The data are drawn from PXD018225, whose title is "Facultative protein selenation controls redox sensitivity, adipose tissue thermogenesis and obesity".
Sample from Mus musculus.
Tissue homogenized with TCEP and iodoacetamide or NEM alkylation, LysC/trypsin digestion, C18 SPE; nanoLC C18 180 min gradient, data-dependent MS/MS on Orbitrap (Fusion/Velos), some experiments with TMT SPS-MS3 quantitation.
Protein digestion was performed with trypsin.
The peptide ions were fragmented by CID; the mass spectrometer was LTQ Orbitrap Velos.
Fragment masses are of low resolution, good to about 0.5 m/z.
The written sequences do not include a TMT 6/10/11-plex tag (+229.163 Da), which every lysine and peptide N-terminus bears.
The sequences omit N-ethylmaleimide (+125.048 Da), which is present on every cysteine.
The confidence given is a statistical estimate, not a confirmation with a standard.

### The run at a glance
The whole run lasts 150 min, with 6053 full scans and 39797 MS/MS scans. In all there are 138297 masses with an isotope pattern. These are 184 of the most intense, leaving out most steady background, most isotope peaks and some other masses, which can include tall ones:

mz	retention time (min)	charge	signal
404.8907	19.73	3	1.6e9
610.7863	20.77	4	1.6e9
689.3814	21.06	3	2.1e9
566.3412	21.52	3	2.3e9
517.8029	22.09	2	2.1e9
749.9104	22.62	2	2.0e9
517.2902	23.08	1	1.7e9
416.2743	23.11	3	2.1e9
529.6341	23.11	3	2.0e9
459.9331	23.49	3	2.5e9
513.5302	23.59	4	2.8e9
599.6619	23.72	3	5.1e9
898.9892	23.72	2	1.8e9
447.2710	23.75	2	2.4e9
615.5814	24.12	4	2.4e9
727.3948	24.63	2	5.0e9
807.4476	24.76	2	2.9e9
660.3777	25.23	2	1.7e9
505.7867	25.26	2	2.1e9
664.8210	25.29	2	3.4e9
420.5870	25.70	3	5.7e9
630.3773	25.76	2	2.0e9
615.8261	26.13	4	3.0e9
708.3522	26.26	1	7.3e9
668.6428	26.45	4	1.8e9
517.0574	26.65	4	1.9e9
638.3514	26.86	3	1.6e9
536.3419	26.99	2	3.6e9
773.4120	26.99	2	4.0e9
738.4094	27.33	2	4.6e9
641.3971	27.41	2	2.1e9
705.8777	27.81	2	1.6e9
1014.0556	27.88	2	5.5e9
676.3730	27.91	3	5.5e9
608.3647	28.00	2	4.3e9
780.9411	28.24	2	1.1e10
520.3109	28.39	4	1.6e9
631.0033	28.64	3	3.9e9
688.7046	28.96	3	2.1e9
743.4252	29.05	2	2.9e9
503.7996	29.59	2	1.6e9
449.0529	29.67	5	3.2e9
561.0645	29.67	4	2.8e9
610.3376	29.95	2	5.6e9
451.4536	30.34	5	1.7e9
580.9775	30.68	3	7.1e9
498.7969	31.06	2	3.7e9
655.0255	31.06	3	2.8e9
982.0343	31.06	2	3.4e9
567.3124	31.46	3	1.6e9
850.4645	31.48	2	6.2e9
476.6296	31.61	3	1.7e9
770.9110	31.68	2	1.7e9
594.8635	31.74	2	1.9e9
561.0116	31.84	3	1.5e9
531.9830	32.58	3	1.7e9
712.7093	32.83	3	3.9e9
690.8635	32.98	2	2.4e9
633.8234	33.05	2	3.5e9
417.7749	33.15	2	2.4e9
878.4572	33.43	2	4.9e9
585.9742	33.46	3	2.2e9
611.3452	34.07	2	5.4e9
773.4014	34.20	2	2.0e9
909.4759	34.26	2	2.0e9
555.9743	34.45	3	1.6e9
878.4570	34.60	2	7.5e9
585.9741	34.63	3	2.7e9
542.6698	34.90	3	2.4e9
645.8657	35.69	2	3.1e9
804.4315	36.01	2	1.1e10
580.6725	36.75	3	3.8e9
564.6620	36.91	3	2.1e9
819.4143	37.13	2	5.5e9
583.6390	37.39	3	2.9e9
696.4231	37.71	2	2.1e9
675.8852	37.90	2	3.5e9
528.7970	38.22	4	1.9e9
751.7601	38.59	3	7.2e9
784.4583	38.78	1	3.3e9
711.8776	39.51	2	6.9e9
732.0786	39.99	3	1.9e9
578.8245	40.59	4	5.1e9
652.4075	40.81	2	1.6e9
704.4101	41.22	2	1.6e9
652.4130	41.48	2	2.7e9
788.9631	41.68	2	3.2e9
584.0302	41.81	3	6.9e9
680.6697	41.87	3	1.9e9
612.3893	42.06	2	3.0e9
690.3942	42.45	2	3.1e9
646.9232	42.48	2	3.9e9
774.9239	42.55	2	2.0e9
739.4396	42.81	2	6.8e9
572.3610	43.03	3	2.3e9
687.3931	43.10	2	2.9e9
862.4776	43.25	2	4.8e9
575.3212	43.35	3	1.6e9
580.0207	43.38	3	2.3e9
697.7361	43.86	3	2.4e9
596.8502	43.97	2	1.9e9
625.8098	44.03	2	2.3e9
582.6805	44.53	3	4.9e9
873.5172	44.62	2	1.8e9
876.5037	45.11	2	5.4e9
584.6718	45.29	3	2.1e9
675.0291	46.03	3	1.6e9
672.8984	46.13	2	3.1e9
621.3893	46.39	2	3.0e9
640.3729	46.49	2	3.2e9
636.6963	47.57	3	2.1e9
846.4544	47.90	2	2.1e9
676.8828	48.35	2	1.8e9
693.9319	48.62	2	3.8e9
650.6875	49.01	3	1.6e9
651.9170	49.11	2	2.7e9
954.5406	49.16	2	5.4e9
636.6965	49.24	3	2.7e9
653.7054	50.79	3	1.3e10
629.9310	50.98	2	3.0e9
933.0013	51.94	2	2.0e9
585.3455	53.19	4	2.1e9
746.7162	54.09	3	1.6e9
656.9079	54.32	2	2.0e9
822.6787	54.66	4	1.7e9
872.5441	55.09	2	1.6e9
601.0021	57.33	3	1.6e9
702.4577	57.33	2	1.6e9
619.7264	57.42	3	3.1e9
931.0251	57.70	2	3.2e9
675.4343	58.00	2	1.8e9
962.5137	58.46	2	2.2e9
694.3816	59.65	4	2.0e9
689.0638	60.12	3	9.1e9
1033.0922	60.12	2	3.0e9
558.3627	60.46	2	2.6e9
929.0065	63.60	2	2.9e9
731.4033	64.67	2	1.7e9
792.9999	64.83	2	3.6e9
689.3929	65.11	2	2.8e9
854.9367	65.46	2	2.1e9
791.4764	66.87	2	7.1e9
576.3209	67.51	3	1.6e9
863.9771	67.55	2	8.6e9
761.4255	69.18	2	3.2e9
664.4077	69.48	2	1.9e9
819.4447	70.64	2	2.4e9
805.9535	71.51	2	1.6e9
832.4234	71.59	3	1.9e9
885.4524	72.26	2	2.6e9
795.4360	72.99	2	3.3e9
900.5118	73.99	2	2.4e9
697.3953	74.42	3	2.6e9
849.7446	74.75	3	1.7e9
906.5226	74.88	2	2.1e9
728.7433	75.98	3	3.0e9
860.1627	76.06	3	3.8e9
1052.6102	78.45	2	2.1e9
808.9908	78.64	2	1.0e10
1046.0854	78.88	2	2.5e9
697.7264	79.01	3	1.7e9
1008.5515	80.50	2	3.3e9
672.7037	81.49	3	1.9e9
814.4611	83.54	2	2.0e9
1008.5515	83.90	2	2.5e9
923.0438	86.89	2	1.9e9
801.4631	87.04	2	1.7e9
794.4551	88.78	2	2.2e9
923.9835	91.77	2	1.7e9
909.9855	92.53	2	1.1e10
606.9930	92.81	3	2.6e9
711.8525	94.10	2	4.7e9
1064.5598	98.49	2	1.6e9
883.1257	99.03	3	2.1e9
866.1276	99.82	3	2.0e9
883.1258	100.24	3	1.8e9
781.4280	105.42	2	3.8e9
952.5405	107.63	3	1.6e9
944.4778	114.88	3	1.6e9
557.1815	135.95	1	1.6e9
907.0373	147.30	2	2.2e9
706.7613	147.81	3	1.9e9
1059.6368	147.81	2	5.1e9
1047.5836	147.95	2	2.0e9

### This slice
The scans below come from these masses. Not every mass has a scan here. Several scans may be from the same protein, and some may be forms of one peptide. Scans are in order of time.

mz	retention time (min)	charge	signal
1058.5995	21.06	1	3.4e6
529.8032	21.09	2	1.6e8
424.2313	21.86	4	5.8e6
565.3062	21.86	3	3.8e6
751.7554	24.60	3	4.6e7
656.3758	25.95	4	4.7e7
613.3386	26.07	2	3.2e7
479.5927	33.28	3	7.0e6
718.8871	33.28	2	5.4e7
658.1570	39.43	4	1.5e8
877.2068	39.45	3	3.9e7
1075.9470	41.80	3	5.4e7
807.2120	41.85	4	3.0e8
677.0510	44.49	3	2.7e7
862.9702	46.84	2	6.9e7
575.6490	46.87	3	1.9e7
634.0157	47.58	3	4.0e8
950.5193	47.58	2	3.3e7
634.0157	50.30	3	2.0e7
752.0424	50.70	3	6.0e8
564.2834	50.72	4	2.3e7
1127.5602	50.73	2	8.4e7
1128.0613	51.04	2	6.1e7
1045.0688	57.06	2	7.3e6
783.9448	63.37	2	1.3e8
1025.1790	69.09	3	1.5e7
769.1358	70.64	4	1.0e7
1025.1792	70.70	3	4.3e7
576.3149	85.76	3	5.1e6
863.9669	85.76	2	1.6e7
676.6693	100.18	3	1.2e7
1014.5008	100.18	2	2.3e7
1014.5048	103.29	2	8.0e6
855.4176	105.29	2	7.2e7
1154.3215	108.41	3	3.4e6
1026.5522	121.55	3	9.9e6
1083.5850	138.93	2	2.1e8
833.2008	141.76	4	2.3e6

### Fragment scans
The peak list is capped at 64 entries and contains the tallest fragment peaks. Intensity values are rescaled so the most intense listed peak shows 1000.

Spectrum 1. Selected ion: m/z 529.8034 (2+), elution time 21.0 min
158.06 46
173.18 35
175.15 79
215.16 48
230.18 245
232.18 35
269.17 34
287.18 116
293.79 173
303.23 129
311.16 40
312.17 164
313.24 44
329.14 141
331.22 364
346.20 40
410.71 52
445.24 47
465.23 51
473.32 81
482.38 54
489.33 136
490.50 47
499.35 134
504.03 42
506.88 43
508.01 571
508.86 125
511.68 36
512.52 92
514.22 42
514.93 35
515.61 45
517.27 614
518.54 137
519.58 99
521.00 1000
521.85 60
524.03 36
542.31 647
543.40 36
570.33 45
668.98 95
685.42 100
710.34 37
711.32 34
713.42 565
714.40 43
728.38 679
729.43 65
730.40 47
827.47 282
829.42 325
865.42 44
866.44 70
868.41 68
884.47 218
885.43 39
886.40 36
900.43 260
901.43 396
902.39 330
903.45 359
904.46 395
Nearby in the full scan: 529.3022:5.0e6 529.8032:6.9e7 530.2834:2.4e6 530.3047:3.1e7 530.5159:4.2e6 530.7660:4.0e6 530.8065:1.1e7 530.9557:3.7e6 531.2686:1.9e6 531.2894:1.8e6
Ranked matches:
1. TWPVNGR	0.99
From: Xaa-Pro aminopeptidase 3 (Xpnpep3, B7ZMP1)
Annotation:
m/z 175.15: y(1)
m/z 232.18: y(2)
m/z 346.20: y(3)
m/z 445.24: y(4)
m/z 542.31: y(5)
m/z 728.38: y(6)
m/z 331.22: b(1)
m/z 517.27: b(2)
m/z 713.42: b(4)
m/z 827.47: b(5)
m/z 884.47: b(6)
m/z 158.06: y(1)-NH3
m/z 215.16: y(2)-NH3
m/z 329.14: y(3)-NH3
m/z 710.34: y(6)-H2O
m/z 499.35: b(2)-H2O
m/z 866.44: b(6)-H2O
m/z 303.23: a(1)
m/z 489.33: a(2)
m/z 685.42: a(4)
m/z 521.00: precursor-H2O++
m/z 543.40: y(5) isotope
m/z 714.40: b(4) isotope
m/z 729.43: y(6) isotope
m/z 885.43: b(6) isotope

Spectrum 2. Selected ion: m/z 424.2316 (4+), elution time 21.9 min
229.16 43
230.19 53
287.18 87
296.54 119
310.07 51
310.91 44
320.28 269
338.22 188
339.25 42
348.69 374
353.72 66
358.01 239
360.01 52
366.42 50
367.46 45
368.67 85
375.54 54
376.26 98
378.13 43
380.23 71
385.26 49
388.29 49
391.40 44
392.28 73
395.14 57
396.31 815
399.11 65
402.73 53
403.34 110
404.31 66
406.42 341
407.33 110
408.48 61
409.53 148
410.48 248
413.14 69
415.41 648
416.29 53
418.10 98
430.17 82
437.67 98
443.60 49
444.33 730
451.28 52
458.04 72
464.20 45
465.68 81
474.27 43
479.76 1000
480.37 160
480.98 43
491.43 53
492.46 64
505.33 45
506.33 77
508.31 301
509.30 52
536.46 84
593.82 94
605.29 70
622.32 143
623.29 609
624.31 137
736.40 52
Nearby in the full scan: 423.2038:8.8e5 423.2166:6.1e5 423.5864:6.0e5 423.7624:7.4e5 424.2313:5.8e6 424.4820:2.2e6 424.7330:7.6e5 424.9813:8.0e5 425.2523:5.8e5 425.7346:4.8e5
Ranked matches:
1. RNYSHALDGLYR	0.99
From: Mitochondrial dicarboxylate carrier (Slc25a10, Q9QZD8)
Annotation:
m/z 338.22: y(2)
m/z 451.28: y(3)
m/z 508.31: y(4)
m/z 623.29: y(5)
m/z 736.40: y(6)
m/z 368.67: y(6)++
m/z 444.33: b(5)++
m/z 479.76: b(6)++
m/z 536.46: b(7)++
m/z 593.82: b(8)++
m/z 396.31: b(8)+++
m/z 622.32: b(9)++
m/z 415.41: b(9)+++
m/z 320.28: y(2)-H2O or b(6)+++
m/z 509.30: y(4) isotope
m/z 624.31: y(5) isotope

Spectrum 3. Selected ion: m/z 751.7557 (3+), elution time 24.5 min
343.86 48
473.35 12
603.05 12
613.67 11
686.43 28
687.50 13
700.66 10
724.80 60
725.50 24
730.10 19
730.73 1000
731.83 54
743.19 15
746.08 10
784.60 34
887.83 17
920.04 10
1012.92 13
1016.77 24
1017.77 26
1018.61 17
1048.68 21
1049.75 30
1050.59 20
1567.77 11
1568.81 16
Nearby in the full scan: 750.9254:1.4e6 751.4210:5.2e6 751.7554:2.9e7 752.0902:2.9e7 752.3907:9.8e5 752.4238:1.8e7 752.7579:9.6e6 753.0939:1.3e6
Ranked matches:
1. WSFM[Oxidation]NKPSDGRPK	0.60
2. something else	0.40
From: NADH dehydrogenase [ubiquinone] flavoprotein 1, mitochondrial (Ndufv1, Q91YT0), if the peptide is right
Annotation:
m/z 473.35: y(2)
m/z 686.43: y(4)
m/z 343.86: y(4)++
m/z 1567.77: b(9)
m/z 687.50: y(4) isotope

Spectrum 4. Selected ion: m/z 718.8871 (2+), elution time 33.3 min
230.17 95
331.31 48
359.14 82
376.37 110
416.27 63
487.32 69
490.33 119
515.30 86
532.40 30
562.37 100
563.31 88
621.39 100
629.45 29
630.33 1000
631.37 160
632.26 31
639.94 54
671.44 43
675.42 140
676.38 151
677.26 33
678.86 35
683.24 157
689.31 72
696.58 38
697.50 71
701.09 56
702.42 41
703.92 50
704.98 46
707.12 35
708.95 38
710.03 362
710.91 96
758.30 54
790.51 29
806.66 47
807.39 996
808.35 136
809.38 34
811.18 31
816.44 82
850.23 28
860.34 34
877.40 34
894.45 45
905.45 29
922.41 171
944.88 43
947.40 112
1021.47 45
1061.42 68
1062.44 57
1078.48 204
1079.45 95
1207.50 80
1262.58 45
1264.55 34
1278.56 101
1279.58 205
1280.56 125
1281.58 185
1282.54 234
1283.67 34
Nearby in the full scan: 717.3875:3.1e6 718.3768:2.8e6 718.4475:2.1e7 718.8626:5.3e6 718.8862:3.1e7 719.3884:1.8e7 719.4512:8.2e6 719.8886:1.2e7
Ranked matches:
1. EGVDWMNK	0.99
From: NADH dehydrogenase [ubiquinone] flavoprotein 1, mitochondrial (Ndufv1, Q91YT0)
Annotation:
m/z 376.37: y(1)
m/z 490.33: y(2)
m/z 621.39: y(3)
m/z 807.39: y(4)
m/z 922.41: y(5)
m/z 1021.47: y(6)
m/z 1078.48: y(7)
m/z 359.14: b(1)
m/z 416.27: b(2)
m/z 515.30: b(3)
m/z 630.33: b(4)
m/z 816.44: b(5)
m/z 947.40: b(6)
m/z 1061.42: b(7)
m/z 905.45: y(5)-NH3
m/z 331.31: a(1)
m/z 487.32: a(3)
m/z 710.03: precursor-H2O++
m/z 631.37: b(4) isotope
m/z 808.35: y(4) isotope
m/z 1062.44: b(7) isotope
m/z 1079.45: y(7) isotope

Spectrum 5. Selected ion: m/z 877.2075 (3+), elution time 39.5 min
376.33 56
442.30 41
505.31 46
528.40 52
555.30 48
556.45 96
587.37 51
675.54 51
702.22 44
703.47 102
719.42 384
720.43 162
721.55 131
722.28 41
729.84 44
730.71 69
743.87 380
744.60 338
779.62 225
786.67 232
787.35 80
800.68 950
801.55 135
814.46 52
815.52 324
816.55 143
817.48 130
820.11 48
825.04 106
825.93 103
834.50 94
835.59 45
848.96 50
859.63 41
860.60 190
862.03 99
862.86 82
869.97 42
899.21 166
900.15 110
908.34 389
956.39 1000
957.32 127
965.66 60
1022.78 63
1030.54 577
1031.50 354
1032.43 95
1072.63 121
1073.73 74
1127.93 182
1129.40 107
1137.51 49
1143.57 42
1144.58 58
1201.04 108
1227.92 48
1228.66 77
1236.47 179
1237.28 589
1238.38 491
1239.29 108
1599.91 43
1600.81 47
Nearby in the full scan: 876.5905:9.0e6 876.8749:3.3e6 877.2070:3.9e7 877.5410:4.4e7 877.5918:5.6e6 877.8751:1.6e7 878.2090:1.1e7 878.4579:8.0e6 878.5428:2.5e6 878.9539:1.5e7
Ranked matches:
1. KIDQEGKIPVDTLEK	0.99
From: Complex I assembly factor ACAD9, mitochondrial (Acad9, Q8JZN5)
Annotation:
m/z 376.33: y(1)
m/z 505.31: y(2)
m/z 719.42: y(4)
m/z 834.50: y(5)
m/z 1030.54: y(7)
m/z 1143.57: y(8)
m/z 779.62: y(10)++
m/z 908.34: y(12)++
m/z 965.66: y(13)++
m/z 587.37: b(1)
m/z 815.52: b(3)
m/z 1072.63: b(5)
m/z 1129.40: b(6)
m/z 743.87: b(7)++
m/z 1599.91: b(8)
m/z 800.68: b(8)++
m/z 848.96: b(9)++
m/z 956.39: b(11)++
m/z 1127.93: b(14)++
m/z 720.43: y(4) isotope
m/z 816.55: b(3) isotope
m/z 835.59: y(5) isotope
m/z 1031.50: y(7) isotope
m/z 1073.73: b(5) isotope
m/z 1600.81: b(8) isotope

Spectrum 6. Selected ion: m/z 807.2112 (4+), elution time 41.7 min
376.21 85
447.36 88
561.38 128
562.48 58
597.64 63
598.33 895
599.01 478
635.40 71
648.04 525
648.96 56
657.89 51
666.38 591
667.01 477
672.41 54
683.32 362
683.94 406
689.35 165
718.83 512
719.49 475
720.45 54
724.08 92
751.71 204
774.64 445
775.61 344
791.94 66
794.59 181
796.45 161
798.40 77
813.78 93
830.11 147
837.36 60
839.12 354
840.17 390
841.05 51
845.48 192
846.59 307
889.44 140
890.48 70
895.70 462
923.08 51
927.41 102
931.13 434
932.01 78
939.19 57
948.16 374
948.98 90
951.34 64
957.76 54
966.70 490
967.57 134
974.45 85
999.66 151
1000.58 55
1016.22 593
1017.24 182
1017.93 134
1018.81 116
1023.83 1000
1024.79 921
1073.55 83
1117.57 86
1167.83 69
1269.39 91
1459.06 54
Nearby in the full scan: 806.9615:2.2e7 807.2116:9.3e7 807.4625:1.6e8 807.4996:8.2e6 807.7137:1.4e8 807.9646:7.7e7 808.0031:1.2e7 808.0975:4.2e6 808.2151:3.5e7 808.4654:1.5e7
Ranked matches:
1. GKFTTSDVAAIETDKEGVQNAK	0.99
From: Hexokinase-1 (Hk1, P17710)
Annotation:
m/z 376.21: y(1)
m/z 447.36: y(2)
m/z 561.38: y(3)
m/z 689.35: y(4)
m/z 845.48: y(6)
m/z 974.45: y(7)
m/z 666.38: y(8)++
m/z 724.08: y(9)++
m/z 774.64: y(10)++
m/z 839.12: y(11)++
m/z 895.70: y(12)++
m/z 597.64: y(12)+++
m/z 931.13: y(13)++
m/z 966.70: y(14)++
m/z 1016.22: y(15)++
m/z 1073.55: y(16)++
m/z 598.33: b(7)++
m/z 648.04: b(8)++
m/z 683.32: b(9)++
m/z 718.83: b(10)++
m/z 840.17: b(12)++
m/z 948.16: b(14)++
m/z 751.71: b(15)+++
m/z 794.59: b(16)+++
m/z 813.78: b(17)+++
m/z 1269.39: b(18)++
m/z 846.59: b(18)+++
m/z 889.44: b(19)+++
m/z 927.41: b(20)+++
m/z 672.41: y(4)-NH3
m/z 830.11: y(11)-H2O++
m/z 939.19: b(14)-H2O++
m/z 1117.57: y(17)++ or b(15)-H2O++
m/z 562.48: y(3) isotope

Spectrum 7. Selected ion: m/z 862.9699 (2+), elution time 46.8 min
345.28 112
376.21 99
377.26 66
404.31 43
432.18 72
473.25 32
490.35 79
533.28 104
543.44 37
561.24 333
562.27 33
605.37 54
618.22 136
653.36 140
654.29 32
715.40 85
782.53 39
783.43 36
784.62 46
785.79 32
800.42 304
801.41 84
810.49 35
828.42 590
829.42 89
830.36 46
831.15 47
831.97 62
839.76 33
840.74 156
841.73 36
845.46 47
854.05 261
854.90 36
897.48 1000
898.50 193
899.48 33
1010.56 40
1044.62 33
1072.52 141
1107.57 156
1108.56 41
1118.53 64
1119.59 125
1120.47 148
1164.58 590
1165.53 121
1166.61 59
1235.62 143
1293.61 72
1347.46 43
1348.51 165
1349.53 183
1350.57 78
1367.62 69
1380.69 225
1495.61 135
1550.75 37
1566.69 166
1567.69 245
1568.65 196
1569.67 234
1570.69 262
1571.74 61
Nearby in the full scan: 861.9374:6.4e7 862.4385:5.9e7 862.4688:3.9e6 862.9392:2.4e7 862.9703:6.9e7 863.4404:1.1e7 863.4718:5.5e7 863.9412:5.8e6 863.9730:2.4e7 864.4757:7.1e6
Ranked matches:
1. DSQ[Deamidated]GPLPFYNK	0.99
From: Mitochondrial dicarboxylate carrier (Slc25a10, Q9QZD8)
Annotation:
m/z 376.21: y(1)
m/z 490.35: y(2)
m/z 653.36: y(3)
m/z 800.42: y(4)
m/z 897.48: y(5)
m/z 1010.56: y(6)
m/z 1107.57: y(7)
m/z 1164.58: y(8)
m/z 1293.61: y(9)
m/z 1380.69: y(10)
m/z 345.28: b(1)
m/z 432.18: b(2)
m/z 561.24: b(3)
m/z 618.22: b(4)
m/z 715.40: b(5)
m/z 828.42: b(6)
m/z 1072.52: b(8)
m/z 1235.62: b(9)
m/z 1349.53: b(10)
m/z 473.25: y(2)-NH3
m/z 782.53: y(4)-H2O
m/z 810.49: b(6)-H2O
m/z 404.31: a(2)
m/z 533.28: a(3)
m/z 1044.62: a(8)
m/z 854.05: precursor-H2O++
m/z 562.27: b(3) isotope
m/z 654.29: y(3) isotope
m/z 801.41: y(4) isotope
m/z 829.42: b(6) isotope
m/z 898.50: y(5) isotope
m/z 1108.56: y(7) isotope
m/z 1165.53: y(8) isotope
m/z 1350.57: b(10) isotope

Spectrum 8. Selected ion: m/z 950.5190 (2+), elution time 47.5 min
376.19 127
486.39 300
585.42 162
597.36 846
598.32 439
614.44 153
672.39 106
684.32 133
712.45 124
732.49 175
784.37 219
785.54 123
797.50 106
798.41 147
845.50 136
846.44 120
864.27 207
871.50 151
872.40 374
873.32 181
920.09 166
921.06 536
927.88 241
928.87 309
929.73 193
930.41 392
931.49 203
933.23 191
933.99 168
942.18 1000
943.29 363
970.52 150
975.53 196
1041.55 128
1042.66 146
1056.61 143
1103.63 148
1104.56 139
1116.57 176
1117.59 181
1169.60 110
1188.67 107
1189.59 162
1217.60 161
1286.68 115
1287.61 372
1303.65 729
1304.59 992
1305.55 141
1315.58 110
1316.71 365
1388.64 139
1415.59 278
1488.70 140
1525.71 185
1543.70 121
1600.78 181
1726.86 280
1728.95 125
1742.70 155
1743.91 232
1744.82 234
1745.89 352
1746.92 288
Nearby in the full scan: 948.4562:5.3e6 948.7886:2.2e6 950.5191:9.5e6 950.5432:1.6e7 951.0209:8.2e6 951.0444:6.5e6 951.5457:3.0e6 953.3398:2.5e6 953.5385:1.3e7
Ranked matches:
1. AGQQGLSVAFDLATHR	0.99
From: Methylmalonyl-CoA mutase, mitochondrial (Mmut, P16332)
Annotation:
m/z 597.36: y(5)
m/z 712.45: y(6)
m/z 930.41: y(8)
m/z 1116.57: y(10)
m/z 1286.68: y(12)
m/z 486.39: b(3)
m/z 614.44: b(4)
m/z 784.37: b(6)
m/z 871.50: b(7)
m/z 970.52: b(8)
m/z 1041.55: b(9)
m/z 1188.67: b(10)
m/z 1303.65: b(11)
m/z 1525.71: y(14)-NH3
m/z 598.32: y(5) isotope
m/z 785.54: b(6) isotope
m/z 931.49: y(8) isotope

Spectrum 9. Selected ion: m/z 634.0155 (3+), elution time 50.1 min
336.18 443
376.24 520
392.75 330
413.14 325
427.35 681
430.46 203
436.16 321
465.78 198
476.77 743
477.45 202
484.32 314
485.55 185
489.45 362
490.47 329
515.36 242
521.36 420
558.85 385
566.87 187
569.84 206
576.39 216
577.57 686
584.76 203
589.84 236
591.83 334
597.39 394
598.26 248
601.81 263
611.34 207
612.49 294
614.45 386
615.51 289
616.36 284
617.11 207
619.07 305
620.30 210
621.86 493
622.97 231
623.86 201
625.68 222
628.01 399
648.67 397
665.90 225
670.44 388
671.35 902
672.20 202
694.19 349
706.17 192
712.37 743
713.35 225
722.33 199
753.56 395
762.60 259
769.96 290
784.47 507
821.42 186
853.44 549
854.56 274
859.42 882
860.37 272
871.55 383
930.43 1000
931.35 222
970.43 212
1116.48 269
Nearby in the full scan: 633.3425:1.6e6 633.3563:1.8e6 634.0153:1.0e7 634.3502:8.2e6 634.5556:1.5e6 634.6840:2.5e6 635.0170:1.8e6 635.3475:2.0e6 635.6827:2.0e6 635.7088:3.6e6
The same neutral mass as scan 8, at another charge, but 3 min later. Shared peaks include that scan's b(4), b(6), b(7), b(8), y(5), y(6), y(8) and y(10).
Ranked matches:
1. AGQQGLSVAFDLATHR	0.99
From: Methylmalonyl-CoA mutase, mitochondrial (Mmut, P16332)
Annotation:
m/z 413.14: y(3)
m/z 484.32: y(4)
m/z 597.39: y(5)
m/z 712.37: y(6)
m/z 859.42: y(7)
m/z 430.46: y(7)++
m/z 930.43: y(8)
m/z 465.78: y(8)++
m/z 515.36: y(9)++
m/z 1116.48: y(10)
m/z 558.85: y(10)++
m/z 614.45: b(4)
m/z 671.35: b(5)
m/z 784.47: b(6)
m/z 871.55: b(7)
m/z 970.43: b(8)
m/z 521.36: b(9)++
m/z 853.44: b(7)-H2O
m/z 476.77: b(8)-H2O++
m/z 628.01: precursor-H2O+++
m/z 672.20: b(5) isotope
m/z 713.35: y(6) isotope
m/z 854.56: b(7)-H2O isotope
m/z 860.37: y(7) isotope
m/z 931.35: y(8) isotope

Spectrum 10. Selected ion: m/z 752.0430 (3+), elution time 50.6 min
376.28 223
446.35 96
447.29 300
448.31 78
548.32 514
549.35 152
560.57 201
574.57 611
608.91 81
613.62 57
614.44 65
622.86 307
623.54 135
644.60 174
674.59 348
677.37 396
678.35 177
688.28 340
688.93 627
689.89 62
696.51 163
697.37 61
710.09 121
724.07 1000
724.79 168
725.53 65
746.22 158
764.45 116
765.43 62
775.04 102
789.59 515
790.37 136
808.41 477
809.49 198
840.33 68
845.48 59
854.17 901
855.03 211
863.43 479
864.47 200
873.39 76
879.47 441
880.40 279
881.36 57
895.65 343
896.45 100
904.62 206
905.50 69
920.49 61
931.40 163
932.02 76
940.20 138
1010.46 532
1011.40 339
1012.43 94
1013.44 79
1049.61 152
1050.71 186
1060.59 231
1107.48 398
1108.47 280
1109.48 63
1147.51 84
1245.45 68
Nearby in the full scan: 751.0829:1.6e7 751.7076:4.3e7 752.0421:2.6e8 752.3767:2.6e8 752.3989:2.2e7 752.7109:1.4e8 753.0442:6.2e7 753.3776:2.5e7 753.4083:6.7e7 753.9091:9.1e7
Ranked matches:
1. GEYQGVFHCAMETAK	0.99
From: Mitochondrial dicarboxylate carrier (Slc25a10, Q9QZD8)
Annotation:
m/z 376.28: y(1)
m/z 447.29: y(2)
m/z 548.32: y(3)
m/z 677.37: y(4)
m/z 808.41: y(5)
m/z 879.47: y(6)
m/z 1107.48: y(7)
m/z 622.86: y(8)++
m/z 696.51: y(9)++
m/z 764.45: b(5)
m/z 863.43: b(6)
m/z 1010.46: b(7)
m/z 1147.51: b(8)
m/z 574.57: b(8)++
m/z 688.28: b(9)++
m/z 724.07: b(10)++
m/z 789.59: b(11)++
m/z 854.17: b(12)++
m/z 904.62: b(13)++
m/z 940.20: b(14)++
m/z 931.40: b(14)-NH3++ or b(14)-H2O++
m/z 448.31: y(2) isotope
m/z 549.35: y(3) isotope
m/z 678.35: y(4) isotope
m/z 809.49: y(5) isotope
m/z 864.47: b(6) isotope
m/z 880.40: y(6) isotope
m/z 1011.40: b(7) isotope
m/z 1108.47: y(7) isotope

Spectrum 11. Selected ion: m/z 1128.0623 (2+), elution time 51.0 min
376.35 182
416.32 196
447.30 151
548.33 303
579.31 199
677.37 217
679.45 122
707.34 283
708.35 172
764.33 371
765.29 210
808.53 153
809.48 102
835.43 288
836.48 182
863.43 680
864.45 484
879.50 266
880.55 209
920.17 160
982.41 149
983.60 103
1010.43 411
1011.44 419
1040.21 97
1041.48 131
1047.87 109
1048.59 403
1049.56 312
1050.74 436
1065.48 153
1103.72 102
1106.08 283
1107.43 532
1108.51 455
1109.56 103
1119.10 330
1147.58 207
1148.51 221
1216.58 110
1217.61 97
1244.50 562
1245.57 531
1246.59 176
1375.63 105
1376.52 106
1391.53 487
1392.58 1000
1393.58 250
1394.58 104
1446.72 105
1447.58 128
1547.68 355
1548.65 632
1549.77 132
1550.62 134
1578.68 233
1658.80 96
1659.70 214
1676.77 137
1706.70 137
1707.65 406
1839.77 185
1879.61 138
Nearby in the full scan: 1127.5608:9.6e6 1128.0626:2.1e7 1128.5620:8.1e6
Ranked matches:
1. GEYQGVFHCAMETAK at M+1	0.99
From: Mitochondrial dicarboxylate carrier (Slc25a10, Q9QZD8)
Annotation:
m/z 376.35: y(1)
m/z 447.30: y(2)
m/z 548.33: y(3)
m/z 677.37: y(4)
m/z 808.53: y(5)
m/z 879.50: y(6)
m/z 1107.43: y(7)
m/z 1244.50: y(8)
m/z 1391.53: y(9)
m/z 1547.68: y(11)
m/z 920.17: y(13)++
m/z 416.32: b(2)
m/z 579.31: b(3)
m/z 707.34: b(4)
m/z 764.33: b(5)
m/z 863.43: b(6)
m/z 1010.43: b(7)
m/z 1147.58: b(8)
m/z 1375.63: b(9)
m/z 1446.72: b(10)
m/z 1706.70: b(12)
m/z 1658.80: y(12)-NH3
m/z 835.43: a(6)
m/z 765.29: b(5) isotope
m/z 809.48: y(5) isotope
m/z 864.45: b(6) isotope
m/z 1108.51: y(7) isotope
m/z 1245.57: y(8) isotope
m/z 1376.52: b(9) isotope

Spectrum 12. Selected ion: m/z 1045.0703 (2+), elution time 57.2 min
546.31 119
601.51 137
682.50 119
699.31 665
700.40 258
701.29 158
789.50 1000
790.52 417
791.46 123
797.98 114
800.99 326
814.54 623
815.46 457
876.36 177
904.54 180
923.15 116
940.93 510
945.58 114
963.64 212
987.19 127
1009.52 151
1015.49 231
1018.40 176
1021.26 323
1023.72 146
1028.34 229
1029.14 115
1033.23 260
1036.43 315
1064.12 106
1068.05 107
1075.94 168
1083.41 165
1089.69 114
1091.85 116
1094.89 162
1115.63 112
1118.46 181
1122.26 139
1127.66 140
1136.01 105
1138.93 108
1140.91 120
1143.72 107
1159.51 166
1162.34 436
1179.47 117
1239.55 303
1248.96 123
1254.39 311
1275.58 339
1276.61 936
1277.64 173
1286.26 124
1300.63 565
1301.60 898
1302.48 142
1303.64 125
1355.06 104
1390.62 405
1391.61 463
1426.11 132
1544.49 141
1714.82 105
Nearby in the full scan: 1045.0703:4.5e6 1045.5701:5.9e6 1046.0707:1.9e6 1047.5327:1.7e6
Ranked matches:
1. RVVDDWANDGWGLK	0.99
From: Calnexin (Canx, P35564)
Annotation:
m/z 546.31: y(3)
m/z 789.50: y(5)
m/z 904.54: y(6)
m/z 1018.40: y(7)
m/z 1089.69: y(8)
m/z 1275.58: y(9)
m/z 1390.62: y(10)
m/z 699.31: b(4)
m/z 814.54: b(5)
m/z 1300.63: b(9)
m/z 800.99: b(12)++
m/z 682.50: b(4)-NH3
m/z 1036.43: precursor-H2O++
m/z 700.40: b(4) isotope
m/z 790.52: y(5) isotope

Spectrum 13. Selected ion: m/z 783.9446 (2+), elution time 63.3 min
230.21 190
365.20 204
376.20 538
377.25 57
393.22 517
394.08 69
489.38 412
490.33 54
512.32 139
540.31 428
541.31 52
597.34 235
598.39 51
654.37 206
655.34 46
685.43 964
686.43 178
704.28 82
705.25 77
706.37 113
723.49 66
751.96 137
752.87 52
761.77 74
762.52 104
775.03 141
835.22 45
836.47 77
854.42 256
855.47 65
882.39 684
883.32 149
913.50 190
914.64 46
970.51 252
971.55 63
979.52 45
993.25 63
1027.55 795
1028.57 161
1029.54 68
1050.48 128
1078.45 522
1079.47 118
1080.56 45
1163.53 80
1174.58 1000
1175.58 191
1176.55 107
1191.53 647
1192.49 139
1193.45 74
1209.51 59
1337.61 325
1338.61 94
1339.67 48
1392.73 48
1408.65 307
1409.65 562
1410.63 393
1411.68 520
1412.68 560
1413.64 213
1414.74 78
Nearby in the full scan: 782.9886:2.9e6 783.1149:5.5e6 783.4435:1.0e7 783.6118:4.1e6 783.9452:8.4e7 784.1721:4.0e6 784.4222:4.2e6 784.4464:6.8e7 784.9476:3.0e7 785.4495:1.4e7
Ranked matches:
1. YFGGCPVIK	0.99
From: ATP-dependent RNA helicase DHX30 (Dhx30, Q99PU8)
Annotation:
m/z 376.20: y(1)
m/z 489.38: y(2)
m/z 685.43: y(4)
m/z 913.50: y(5)
m/z 970.51: y(6)
m/z 1027.55: y(7)
m/z 1174.58: y(8)
m/z 393.22: b(1)
m/z 540.31: b(2)
m/z 597.34: b(3)
m/z 654.37: b(4)
m/z 882.39: b(5)
m/z 979.52: b(6)
m/z 1078.45: b(7)
m/z 1191.53: b(8)
m/z 365.20: a(1)
m/z 512.32: a(2)
m/z 854.42: a(5)
m/z 1050.48: a(7)
m/z 1163.53: a(8)
m/z 775.03: precursor-H2O++
m/z 377.25: y(1) isotope
m/z 394.08: b(1) isotope
m/z 490.33: y(2) isotope
m/z 541.31: b(2) isotope
m/z 598.39: b(3) isotope
m/z 655.34: b(4) isotope
m/z 686.43: y(4) isotope
m/z 883.32: b(5) isotope
m/z 914.64: y(5) isotope
m/z 971.55: y(6) isotope
m/z 1028.57: y(7) isotope
m/z 1079.47: b(7) isotope
m/z 1175.58: y(8) isotope
m/z 1192.49: b(8) isotope

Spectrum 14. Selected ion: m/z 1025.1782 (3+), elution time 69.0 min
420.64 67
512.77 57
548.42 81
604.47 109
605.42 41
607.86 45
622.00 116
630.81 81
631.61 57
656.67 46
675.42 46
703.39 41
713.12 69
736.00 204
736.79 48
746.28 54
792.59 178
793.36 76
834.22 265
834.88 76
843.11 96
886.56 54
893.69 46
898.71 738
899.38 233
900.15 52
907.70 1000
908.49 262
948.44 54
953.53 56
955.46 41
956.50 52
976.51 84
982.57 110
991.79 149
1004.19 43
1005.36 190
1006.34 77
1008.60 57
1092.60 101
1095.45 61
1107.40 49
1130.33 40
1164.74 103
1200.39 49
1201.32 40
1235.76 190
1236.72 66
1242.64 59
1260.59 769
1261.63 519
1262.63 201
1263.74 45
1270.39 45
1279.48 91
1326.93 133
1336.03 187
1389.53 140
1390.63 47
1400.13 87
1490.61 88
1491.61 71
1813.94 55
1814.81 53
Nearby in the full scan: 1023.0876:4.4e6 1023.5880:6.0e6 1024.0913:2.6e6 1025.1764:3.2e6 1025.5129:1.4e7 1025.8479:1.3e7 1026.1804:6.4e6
Ranked matches:
1. LSSGEHIAAFCLTEPASGSDAASIQTR	0.99
From: Complex I assembly factor ACAD9, mitochondrial (Acad9, Q8JZN5)
Annotation:
m/z 604.47: y(5)
m/z 675.42: y(6)
m/z 746.28: y(7)
m/z 948.44: y(9)
m/z 1005.36: y(10)
m/z 1092.60: y(11)
m/z 1260.59: y(13)
m/z 630.81: y(13)++
m/z 1389.53: y(14)
m/z 1490.61: y(15)
m/z 703.39: b(5)
m/z 420.64: b(6)++
m/z 953.53: b(7)
m/z 512.77: b(8)++
m/z 1095.45: b(9)
m/z 548.42: b(9)++
m/z 1242.64: b(10)
m/z 736.00: b(11)++
m/z 792.59: b(12)++
m/z 843.11: b(13)++
m/z 1813.94: b(14)
m/z 907.70: b(14)++
m/z 991.79: b(16)++
m/z 1164.74: b(20)++
m/z 1235.76: b(22)++
m/z 1336.03: b(24)++
m/z 1400.13: b(25)++
m/z 898.71: b(14)-H2O++
m/z 982.57: b(16)-H2O++
m/z 1326.93: b(24)-H2O++
m/z 622.00: b(10)++ or y(13)-H2O++
m/z 834.22: y(23)+++ or b(13)-H2O++
m/z 1279.48: y(24)++ or b(23)++
m/z 605.42: y(5) isotope
m/z 1006.34: y(10) isotope
m/z 1261.63: y(13) isotope
m/z 1390.63: y(14) isotope
m/z 1491.61: y(15) isotope

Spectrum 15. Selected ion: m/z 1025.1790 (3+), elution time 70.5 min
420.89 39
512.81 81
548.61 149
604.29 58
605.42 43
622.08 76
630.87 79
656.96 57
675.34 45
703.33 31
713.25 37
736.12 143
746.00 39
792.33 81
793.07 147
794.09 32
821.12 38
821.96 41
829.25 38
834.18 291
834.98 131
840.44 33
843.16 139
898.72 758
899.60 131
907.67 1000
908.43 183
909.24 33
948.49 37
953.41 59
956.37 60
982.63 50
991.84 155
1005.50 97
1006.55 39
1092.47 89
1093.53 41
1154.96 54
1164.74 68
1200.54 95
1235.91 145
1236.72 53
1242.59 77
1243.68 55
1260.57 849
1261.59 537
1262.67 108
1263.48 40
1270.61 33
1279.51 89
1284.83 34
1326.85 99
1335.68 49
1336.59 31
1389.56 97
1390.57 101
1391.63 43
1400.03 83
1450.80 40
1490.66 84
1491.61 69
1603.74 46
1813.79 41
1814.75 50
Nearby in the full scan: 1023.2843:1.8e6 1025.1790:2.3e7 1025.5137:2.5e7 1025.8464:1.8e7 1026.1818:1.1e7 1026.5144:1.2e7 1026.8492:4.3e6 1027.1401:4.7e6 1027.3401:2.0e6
Same precursor as scan 14, but 2 min later. Recurring here: that scan's y(6), y(9), y(10), y(11), y(13), y(13)++, y(14) and y(15).
Ranked matches:
1. LSSGEHIAAFCLTEPASGSDAASIQTR	0.99
From: Complex I assembly factor ACAD9, mitochondrial (Acad9, Q8JZN5)
Annotation:
m/z 604.29: y(5)
m/z 675.34: y(6)
m/z 948.49: y(9)
m/z 1005.50: y(10)
m/z 1092.47: y(11)
m/z 1260.57: y(13)
m/z 630.87: y(13)++
m/z 1389.56: y(14)
m/z 1490.66: y(15)
m/z 746.00: y(15)++
m/z 1603.74: y(16)
m/z 703.33: b(5)
m/z 840.44: b(6)
m/z 420.89: b(6)++
m/z 953.41: b(7)
m/z 512.81: b(8)++
m/z 548.61: b(9)++
m/z 1242.59: b(10)
m/z 736.12: b(11)++
m/z 792.33: b(12)++
m/z 843.16: b(13)++
m/z 907.67: b(14)++
m/z 991.84: b(16)++
m/z 1164.74: b(20)++
m/z 1200.54: b(21)++
m/z 1235.91: b(22)++
m/z 1335.68: b(24)++
m/z 1400.03: b(25)++
m/z 1814.75: y(17)-NH3
m/z 898.72: b(14)-H2O++
m/z 982.63: b(16)-H2O++
m/z 1326.85: b(24)-H2O++
m/z 1390.57: b(25)-H2O++
m/z 834.18: y(23)+++ or b(13)-H2O++
m/z 1279.51: y(24)++ or b(23)++
m/z 1093.53: y(11) isotope
m/z 1243.68: b(10) isotope
m/z 1261.59: y(13) isotope
m/z 1491.61: y(15) isotope

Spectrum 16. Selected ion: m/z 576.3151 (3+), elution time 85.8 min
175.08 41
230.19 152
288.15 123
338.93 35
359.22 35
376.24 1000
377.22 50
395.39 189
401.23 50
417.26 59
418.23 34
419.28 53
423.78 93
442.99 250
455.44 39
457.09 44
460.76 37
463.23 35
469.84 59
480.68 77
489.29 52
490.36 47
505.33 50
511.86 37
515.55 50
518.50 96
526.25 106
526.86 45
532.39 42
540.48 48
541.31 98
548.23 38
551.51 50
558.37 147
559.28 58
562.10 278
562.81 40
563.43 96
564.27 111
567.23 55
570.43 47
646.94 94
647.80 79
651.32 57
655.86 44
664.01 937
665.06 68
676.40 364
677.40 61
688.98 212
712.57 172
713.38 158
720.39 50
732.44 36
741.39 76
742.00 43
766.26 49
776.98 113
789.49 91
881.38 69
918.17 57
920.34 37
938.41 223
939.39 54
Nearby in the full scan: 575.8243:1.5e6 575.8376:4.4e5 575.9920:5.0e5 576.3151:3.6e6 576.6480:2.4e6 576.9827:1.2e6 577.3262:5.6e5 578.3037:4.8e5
Ranked matches:
1. AYVLLGDDSFLER	0.99
From: ER degradation-enhancing alpha-mannosidase-like protein 3 (Edem3, Q2HXL6)
Annotation:
m/z 175.08: y(1)
m/z 417.26: y(3)
m/z 564.27: y(4)
m/z 651.32: y(5)
m/z 766.26: y(6)
m/z 881.38: y(7)
m/z 938.41: y(8)
m/z 469.84: y(8)++
m/z 526.25: y(9)++
m/z 563.43: b(3)
m/z 676.40: b(4)
m/z 789.49: b(5)
m/z 395.39: b(5)++
m/z 423.78: b(6)++
m/z 655.86: b(10)++
m/z 712.57: b(11)++
m/z 776.98: b(12)++
m/z 646.94: b(10)-H2O++
m/z 677.40: b(4) isotope
m/z 939.39: y(8) isotope

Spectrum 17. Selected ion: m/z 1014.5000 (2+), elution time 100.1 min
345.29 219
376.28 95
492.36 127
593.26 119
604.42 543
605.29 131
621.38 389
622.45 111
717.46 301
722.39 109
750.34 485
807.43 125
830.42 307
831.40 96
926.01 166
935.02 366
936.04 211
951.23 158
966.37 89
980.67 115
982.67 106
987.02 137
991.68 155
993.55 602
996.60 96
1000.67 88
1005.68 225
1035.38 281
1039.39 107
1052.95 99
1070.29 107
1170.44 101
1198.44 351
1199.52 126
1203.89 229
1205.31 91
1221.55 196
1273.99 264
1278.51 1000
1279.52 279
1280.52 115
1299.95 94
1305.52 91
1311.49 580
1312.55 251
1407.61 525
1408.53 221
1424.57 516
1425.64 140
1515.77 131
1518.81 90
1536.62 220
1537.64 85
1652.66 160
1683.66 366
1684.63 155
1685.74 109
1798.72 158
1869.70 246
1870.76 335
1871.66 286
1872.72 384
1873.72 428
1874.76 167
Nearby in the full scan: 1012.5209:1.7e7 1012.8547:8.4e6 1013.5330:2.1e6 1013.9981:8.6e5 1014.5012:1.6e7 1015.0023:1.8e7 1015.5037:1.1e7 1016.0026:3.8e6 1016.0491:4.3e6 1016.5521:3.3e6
Ranked matches:
1. DFEEGCYLLCK	0.99
From: Dihydroxyacetone phosphate acyltransferase (Gnpat, P98192)
Annotation:
m/z 376.28: y(1)
m/z 604.42: y(2)
m/z 717.46: y(3)
m/z 830.42: y(4)
m/z 993.55: y(5)
m/z 1221.55: y(6)
m/z 1278.51: y(7)
m/z 1407.61: y(8)
m/z 1536.62: y(9)
m/z 1683.66: y(10)
m/z 345.29: b(1)
m/z 492.36: b(2)
m/z 621.38: b(3)
m/z 750.34: b(4)
m/z 807.43: b(5)
m/z 1035.38: b(6)
m/z 1198.44: b(7)
m/z 1311.49: b(8)
m/z 1424.57: b(9)
m/z 1652.66: b(10)
m/z 593.26: a(3)
m/z 722.39: a(4)
m/z 1170.44: a(7)
m/z 1005.68: precursor-H2O++
m/z 605.29: y(2) isotope
m/z 622.45: b(3) isotope
m/z 831.40: y(4) isotope
m/z 1199.52: b(7) isotope
m/z 1279.52: y(7) isotope
m/z 1312.55: b(8) isotope
m/z 1408.53: y(8) isotope
m/z 1425.64: b(9) isotope
m/z 1537.64: y(9) isotope
m/z 1684.63: y(10) isotope

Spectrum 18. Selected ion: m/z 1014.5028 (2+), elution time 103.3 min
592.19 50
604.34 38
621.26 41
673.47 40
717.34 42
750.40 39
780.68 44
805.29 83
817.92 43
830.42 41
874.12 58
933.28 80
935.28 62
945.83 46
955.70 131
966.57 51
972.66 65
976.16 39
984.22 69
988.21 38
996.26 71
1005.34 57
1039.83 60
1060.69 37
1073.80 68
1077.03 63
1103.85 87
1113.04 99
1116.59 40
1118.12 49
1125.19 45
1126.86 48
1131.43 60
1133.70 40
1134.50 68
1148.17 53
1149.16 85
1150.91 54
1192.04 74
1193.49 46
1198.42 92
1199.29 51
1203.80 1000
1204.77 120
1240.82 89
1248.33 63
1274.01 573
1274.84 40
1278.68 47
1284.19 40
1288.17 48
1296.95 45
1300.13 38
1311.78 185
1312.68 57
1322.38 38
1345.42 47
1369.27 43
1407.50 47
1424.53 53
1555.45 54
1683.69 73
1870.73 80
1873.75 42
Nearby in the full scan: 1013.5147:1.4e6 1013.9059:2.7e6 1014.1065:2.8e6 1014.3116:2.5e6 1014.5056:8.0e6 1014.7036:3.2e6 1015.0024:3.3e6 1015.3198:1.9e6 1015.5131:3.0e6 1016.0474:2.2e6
Same precursor as scan 17, but 3 min later. Recurring here: that scan's b(7), b(8), b(9), y(2), y(3), y(4), y(7) and y(10).
Ranked matches:
1. DFEEGCYLLCK	0.90
From: Dihydroxyacetone phosphate acyltransferase (Gnpat, P98192)
Annotation:
m/z 604.34: y(2)
m/z 717.34: y(3)
m/z 830.42: y(4)
m/z 1278.68: y(7)
m/z 1683.69: y(10)
m/z 621.26: b(3)
m/z 750.40: b(4)
m/z 1198.42: b(7)
m/z 1311.78: b(8)
m/z 1424.53: b(9)
m/z 1199.29: b(7) isotope
m/z 1312.68: b(8) isotope

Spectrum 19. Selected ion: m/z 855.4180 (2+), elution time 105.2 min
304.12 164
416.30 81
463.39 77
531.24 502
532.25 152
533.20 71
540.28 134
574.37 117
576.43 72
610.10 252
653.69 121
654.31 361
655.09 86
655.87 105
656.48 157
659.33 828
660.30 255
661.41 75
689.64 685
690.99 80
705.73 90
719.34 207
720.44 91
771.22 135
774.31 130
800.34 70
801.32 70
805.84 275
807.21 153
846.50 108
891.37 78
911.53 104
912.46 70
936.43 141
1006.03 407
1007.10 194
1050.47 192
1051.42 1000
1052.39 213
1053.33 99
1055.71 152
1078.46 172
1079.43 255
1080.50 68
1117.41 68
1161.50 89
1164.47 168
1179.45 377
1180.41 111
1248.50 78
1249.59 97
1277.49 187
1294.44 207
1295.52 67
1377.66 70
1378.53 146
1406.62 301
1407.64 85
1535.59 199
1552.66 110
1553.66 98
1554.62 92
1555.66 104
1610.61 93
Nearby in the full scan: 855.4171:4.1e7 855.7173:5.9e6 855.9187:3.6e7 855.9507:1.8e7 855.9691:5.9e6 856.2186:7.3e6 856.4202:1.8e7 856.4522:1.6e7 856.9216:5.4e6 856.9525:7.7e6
Ranked matches:
1. WDEFEDLLEER	0.99
From: Dihydroxyacetone phosphate acyltransferase (Gnpat, P98192)
Annotation:
m/z 304.12: y(2)
m/z 659.33: y(5)
m/z 774.31: y(6)
m/z 1050.47: y(8)
m/z 1179.45: y(9)
m/z 1294.44: y(10)
m/z 416.30: b(1)
m/z 531.24: b(2)
m/z 660.30: b(3)
m/z 807.21: b(4)
m/z 936.43: b(5)
m/z 1051.42: b(6)
m/z 1164.47: b(7)
m/z 1406.62: b(9)
m/z 1535.59: b(10)
m/z 1161.50: y(9)-H2O
m/z 1249.59: a(8)
m/z 1277.49: b(8) or y(10)-NH3
m/z 846.50: precursor-H2O++
m/z 532.25: b(2) isotope
m/z 661.41: b(3) isotope
m/z 1052.39: b(6) isotope
m/z 1180.41: y(9) isotope
m/z 1295.52: y(10) isotope
m/z 1407.64: b(9) isotope

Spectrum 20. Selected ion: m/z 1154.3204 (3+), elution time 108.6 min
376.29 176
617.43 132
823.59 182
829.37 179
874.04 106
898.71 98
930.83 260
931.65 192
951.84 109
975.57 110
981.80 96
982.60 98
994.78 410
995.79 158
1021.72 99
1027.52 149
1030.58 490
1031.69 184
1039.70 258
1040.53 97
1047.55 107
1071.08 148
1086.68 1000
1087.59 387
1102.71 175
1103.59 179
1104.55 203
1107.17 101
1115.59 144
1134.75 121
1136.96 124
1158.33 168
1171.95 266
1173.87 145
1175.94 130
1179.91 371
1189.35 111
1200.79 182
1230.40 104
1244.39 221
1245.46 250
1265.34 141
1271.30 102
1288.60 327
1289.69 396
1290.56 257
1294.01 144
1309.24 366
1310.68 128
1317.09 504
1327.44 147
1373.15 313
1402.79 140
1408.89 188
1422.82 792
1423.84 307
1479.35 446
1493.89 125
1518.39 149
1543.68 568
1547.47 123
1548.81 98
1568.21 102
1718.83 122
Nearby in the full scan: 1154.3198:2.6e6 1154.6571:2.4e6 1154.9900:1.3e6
Ranked matches: unknown

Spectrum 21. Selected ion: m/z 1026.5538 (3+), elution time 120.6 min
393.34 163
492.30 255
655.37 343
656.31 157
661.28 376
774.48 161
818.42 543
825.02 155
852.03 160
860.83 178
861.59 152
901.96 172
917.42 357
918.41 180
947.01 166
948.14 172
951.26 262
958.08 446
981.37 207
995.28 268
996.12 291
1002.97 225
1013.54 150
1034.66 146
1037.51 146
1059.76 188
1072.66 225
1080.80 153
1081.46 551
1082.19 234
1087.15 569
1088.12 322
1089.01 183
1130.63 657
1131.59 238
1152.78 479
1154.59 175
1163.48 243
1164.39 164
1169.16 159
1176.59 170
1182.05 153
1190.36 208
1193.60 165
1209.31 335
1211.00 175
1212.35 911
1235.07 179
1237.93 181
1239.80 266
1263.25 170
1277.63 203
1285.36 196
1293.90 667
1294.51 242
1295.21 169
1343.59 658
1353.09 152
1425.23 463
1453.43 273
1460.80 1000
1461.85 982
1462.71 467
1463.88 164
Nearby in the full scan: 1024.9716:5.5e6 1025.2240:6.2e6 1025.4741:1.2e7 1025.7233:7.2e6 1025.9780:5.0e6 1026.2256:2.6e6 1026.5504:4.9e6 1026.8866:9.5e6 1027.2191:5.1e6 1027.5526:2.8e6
Ranked matches:
1. YVYYVNGPATSKLEEMLGCK	0.99
From: Dihydroxyacetone phosphate acyltransferase (Gnpat, P98192)
Annotation:
m/z 661.28: y(3)
m/z 774.48: y(4)
m/z 1034.66: y(6)
m/z 1163.48: y(7)
m/z 860.83: y(10)++
m/z 947.01: y(12)++
m/z 1081.46: y(15)++
m/z 1130.63: y(16)++
m/z 1212.35: y(17)++
m/z 1293.90: y(18)++
m/z 1343.59: y(19)++
m/z 393.34: b(1)
m/z 492.30: b(2)
m/z 655.37: b(3)
m/z 818.42: b(4)
m/z 917.42: b(5)
m/z 901.96: b(12)++
m/z 958.08: b(13)++
m/z 1087.15: b(15)++
m/z 1152.78: b(16)++
m/z 1209.31: b(17)++
m/z 1237.93: b(18)++
m/z 852.03: y(10)-H2O++
m/z 1013.54: b(6)-H2O or b(14)-H2O++
m/z 656.31: b(3) isotope
m/z 918.41: b(5) isotope
m/z 1164.39: y(7) isotope

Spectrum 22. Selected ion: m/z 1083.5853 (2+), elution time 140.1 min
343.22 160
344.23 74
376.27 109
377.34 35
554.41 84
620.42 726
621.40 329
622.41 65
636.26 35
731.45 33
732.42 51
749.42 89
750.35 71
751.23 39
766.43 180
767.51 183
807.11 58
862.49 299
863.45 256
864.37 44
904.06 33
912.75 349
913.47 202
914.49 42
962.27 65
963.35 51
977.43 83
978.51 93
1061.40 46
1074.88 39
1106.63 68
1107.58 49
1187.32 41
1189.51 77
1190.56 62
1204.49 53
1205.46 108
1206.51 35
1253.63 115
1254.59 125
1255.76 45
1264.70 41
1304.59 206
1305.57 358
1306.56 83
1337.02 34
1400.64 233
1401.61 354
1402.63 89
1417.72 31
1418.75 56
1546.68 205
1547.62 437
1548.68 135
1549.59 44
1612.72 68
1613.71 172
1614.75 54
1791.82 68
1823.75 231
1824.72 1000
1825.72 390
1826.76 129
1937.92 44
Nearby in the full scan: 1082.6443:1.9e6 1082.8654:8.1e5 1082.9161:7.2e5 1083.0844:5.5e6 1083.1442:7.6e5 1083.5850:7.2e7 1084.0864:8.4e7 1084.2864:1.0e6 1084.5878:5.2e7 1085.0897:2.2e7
Ranked matches:
1. IPNPDFFEDLEPFK	0.99
From: Calnexin (Canx, P35564)
Annotation:
m/z 376.27: y(1)
m/z 620.42: y(3)
m/z 749.42: y(4)
m/z 862.49: y(5)
m/z 977.43: y(6)
m/z 1106.63: y(7)
m/z 1253.63: y(8)
m/z 1612.72: y(11)
m/z 807.11: y(11)++
m/z 1823.75: y(13)
m/z 912.75: y(13)++
m/z 343.22: b(1)
m/z 554.41: b(3)
m/z 766.43: b(5)
m/z 913.47: b(6)
m/z 1189.51: b(8)
m/z 1304.59: b(9)
m/z 1417.72: b(10)
m/z 1546.68: b(11)
m/z 731.45: y(4)-H2O
m/z 732.42: y(4)-NH3
m/z 1400.64: y(9) or b(10)-NH3
m/z 377.34: y(1) isotope
m/z 621.40: y(3) isotope
m/z 914.49: b(6) isotope
m/z 1107.58: y(7) isotope
m/z 1190.56: b(8) isotope

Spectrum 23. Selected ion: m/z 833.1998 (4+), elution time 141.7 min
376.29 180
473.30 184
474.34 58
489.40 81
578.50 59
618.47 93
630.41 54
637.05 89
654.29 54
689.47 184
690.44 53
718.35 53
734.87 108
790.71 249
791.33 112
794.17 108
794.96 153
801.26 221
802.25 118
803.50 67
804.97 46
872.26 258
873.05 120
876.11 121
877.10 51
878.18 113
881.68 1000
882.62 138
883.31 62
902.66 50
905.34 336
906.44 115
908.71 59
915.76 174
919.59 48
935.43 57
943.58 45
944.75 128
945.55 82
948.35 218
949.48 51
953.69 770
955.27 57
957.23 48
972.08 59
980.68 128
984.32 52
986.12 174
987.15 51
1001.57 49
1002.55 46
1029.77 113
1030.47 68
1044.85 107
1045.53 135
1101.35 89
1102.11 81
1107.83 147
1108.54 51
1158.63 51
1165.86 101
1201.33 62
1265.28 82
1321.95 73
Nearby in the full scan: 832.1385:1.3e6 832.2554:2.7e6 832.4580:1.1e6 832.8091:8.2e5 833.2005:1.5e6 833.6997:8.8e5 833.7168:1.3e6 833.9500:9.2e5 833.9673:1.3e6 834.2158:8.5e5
Ranked matches:
1. SGTDGAIALTGVDEAYPLEEFQHLLPK	0.90
From: Xaa-Pro aminopeptidase 3 (Xpnpep3, B7ZMP1)
Annotation:
m/z 376.29: y(1)
m/z 473.30: y(2)
m/z 790.71: y(11)++
m/z 872.26: y(12)++
m/z 1029.77: y(15)++
m/z 1107.83: y(17)++
m/z 718.35: b(6)
m/z 902.66: b(8)
m/z 637.05: b(12)++
m/z 876.11: b(16)++
m/z 1045.53: b(19)++
m/z 474.34: y(2) isotope

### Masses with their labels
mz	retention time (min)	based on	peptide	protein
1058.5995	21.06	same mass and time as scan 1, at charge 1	TWPVNGR	Xpnpep3
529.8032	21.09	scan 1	TWPVNGR	Xpnpep3
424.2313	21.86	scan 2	RNYSHALDGLYR	Slc25a10
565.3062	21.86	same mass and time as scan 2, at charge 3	RNYSHALDGLYR	Slc25a10
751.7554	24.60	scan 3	WSFM[Oxidation]NKPSDGRPK (uncertain)	Ndufv1, if the peptide is right
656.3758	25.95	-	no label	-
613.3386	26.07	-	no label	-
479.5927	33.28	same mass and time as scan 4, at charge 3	EGVDWMNK	Ndufv1
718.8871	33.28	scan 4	EGVDWMNK	Ndufv1
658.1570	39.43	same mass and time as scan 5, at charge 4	KIDQEGKIPVDTLEK	Acad9
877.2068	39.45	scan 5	KIDQEGKIPVDTLEK	Acad9
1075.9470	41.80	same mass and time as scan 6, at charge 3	GKFTTSDVAAIETDKEGVQNAK	Hk1
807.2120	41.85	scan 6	GKFTTSDVAAIETDKEGVQNAK	Hk1
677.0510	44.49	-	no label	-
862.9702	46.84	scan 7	DSQ[Deamidated]GPLPFYNK	Slc25a10
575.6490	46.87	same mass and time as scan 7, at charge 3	DSQ[Deamidated]GPLPFYNK	Slc25a10
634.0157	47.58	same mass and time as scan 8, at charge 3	AGQQGLSVAFDLATHR	Mmut
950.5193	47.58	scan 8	AGQQGLSVAFDLATHR	Mmut
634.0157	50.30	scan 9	AGQQGLSVAFDLATHR	Mmut
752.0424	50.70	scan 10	GEYQGVFHCAMETAK	Slc25a10
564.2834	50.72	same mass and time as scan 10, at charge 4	GEYQGVFHCAMETAK	Slc25a10
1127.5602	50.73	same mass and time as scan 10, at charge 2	GEYQGVFHCAMETAK	Slc25a10
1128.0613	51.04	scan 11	GEYQGVFHCAMETAK at M+1	Slc25a10
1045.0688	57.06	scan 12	RVVDDWANDGWGLK	Canx
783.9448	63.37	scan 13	YFGGCPVIK	Dhx30
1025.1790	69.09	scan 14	LSSGEHIAAFCLTEPASGSDAASIQTR	Acad9
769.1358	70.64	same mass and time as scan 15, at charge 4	LSSGEHIAAFCLTEPASGSDAASIQTR	Acad9
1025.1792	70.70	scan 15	LSSGEHIAAFCLTEPASGSDAASIQTR	Acad9
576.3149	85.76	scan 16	AYVLLGDDSFLER	Edem3
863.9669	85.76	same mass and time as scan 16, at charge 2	AYVLLGDDSFLER	Edem3
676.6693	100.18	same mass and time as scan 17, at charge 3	DFEEGCYLLCK	Gnpat
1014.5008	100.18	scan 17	DFEEGCYLLCK	Gnpat
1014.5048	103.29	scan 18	DFEEGCYLLCK	Gnpat
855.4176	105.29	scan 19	WDEFEDLLEER	Gnpat
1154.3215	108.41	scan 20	no label	-
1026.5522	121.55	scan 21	YVYYVNGPATSKLEEMLGCK	Gnpat
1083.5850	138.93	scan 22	IPNPDFFEDLEPFK	Canx
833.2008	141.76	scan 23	SGTDGAIALTGVDEAYPLEEFQHLLPK	Xpnpep3

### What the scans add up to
- Scans 1 and 23: 2 peptides of Xaa-Pro aminopeptidase 3 (Xpnpep3, B7ZMP1). These scans cover residues 168-194 and 346-352 of its 506 residues.
- Scans 2, 7, 10 and 11: 3 peptides of Mitochondrial dicarboxylate carrier (Slc25a10, Q9QZD8). These scans cover residues 91-101, 138-149 and 231-245 of its 287 residues.
- Scans 5, 14 and 15: 2 peptides of Complex I assembly factor ACAD9, mitochondrial (Acad9, Q8JZN5). These scans cover residues 90-104 and 173-199 of its 625 residues.
- Scans 12 and 22: 2 peptides of Calnexin (Canx, P35564). These scans cover residues 403-416 and 446-459 of its 591 residues.
- Scans 17, 18, 19 and 21: 3 peptides of Dihydroxyacetone phosphate acyltransferase (Gnpat, P98192). These scans cover residues 31-41, 534-544 and 648-667 of its 678 residues.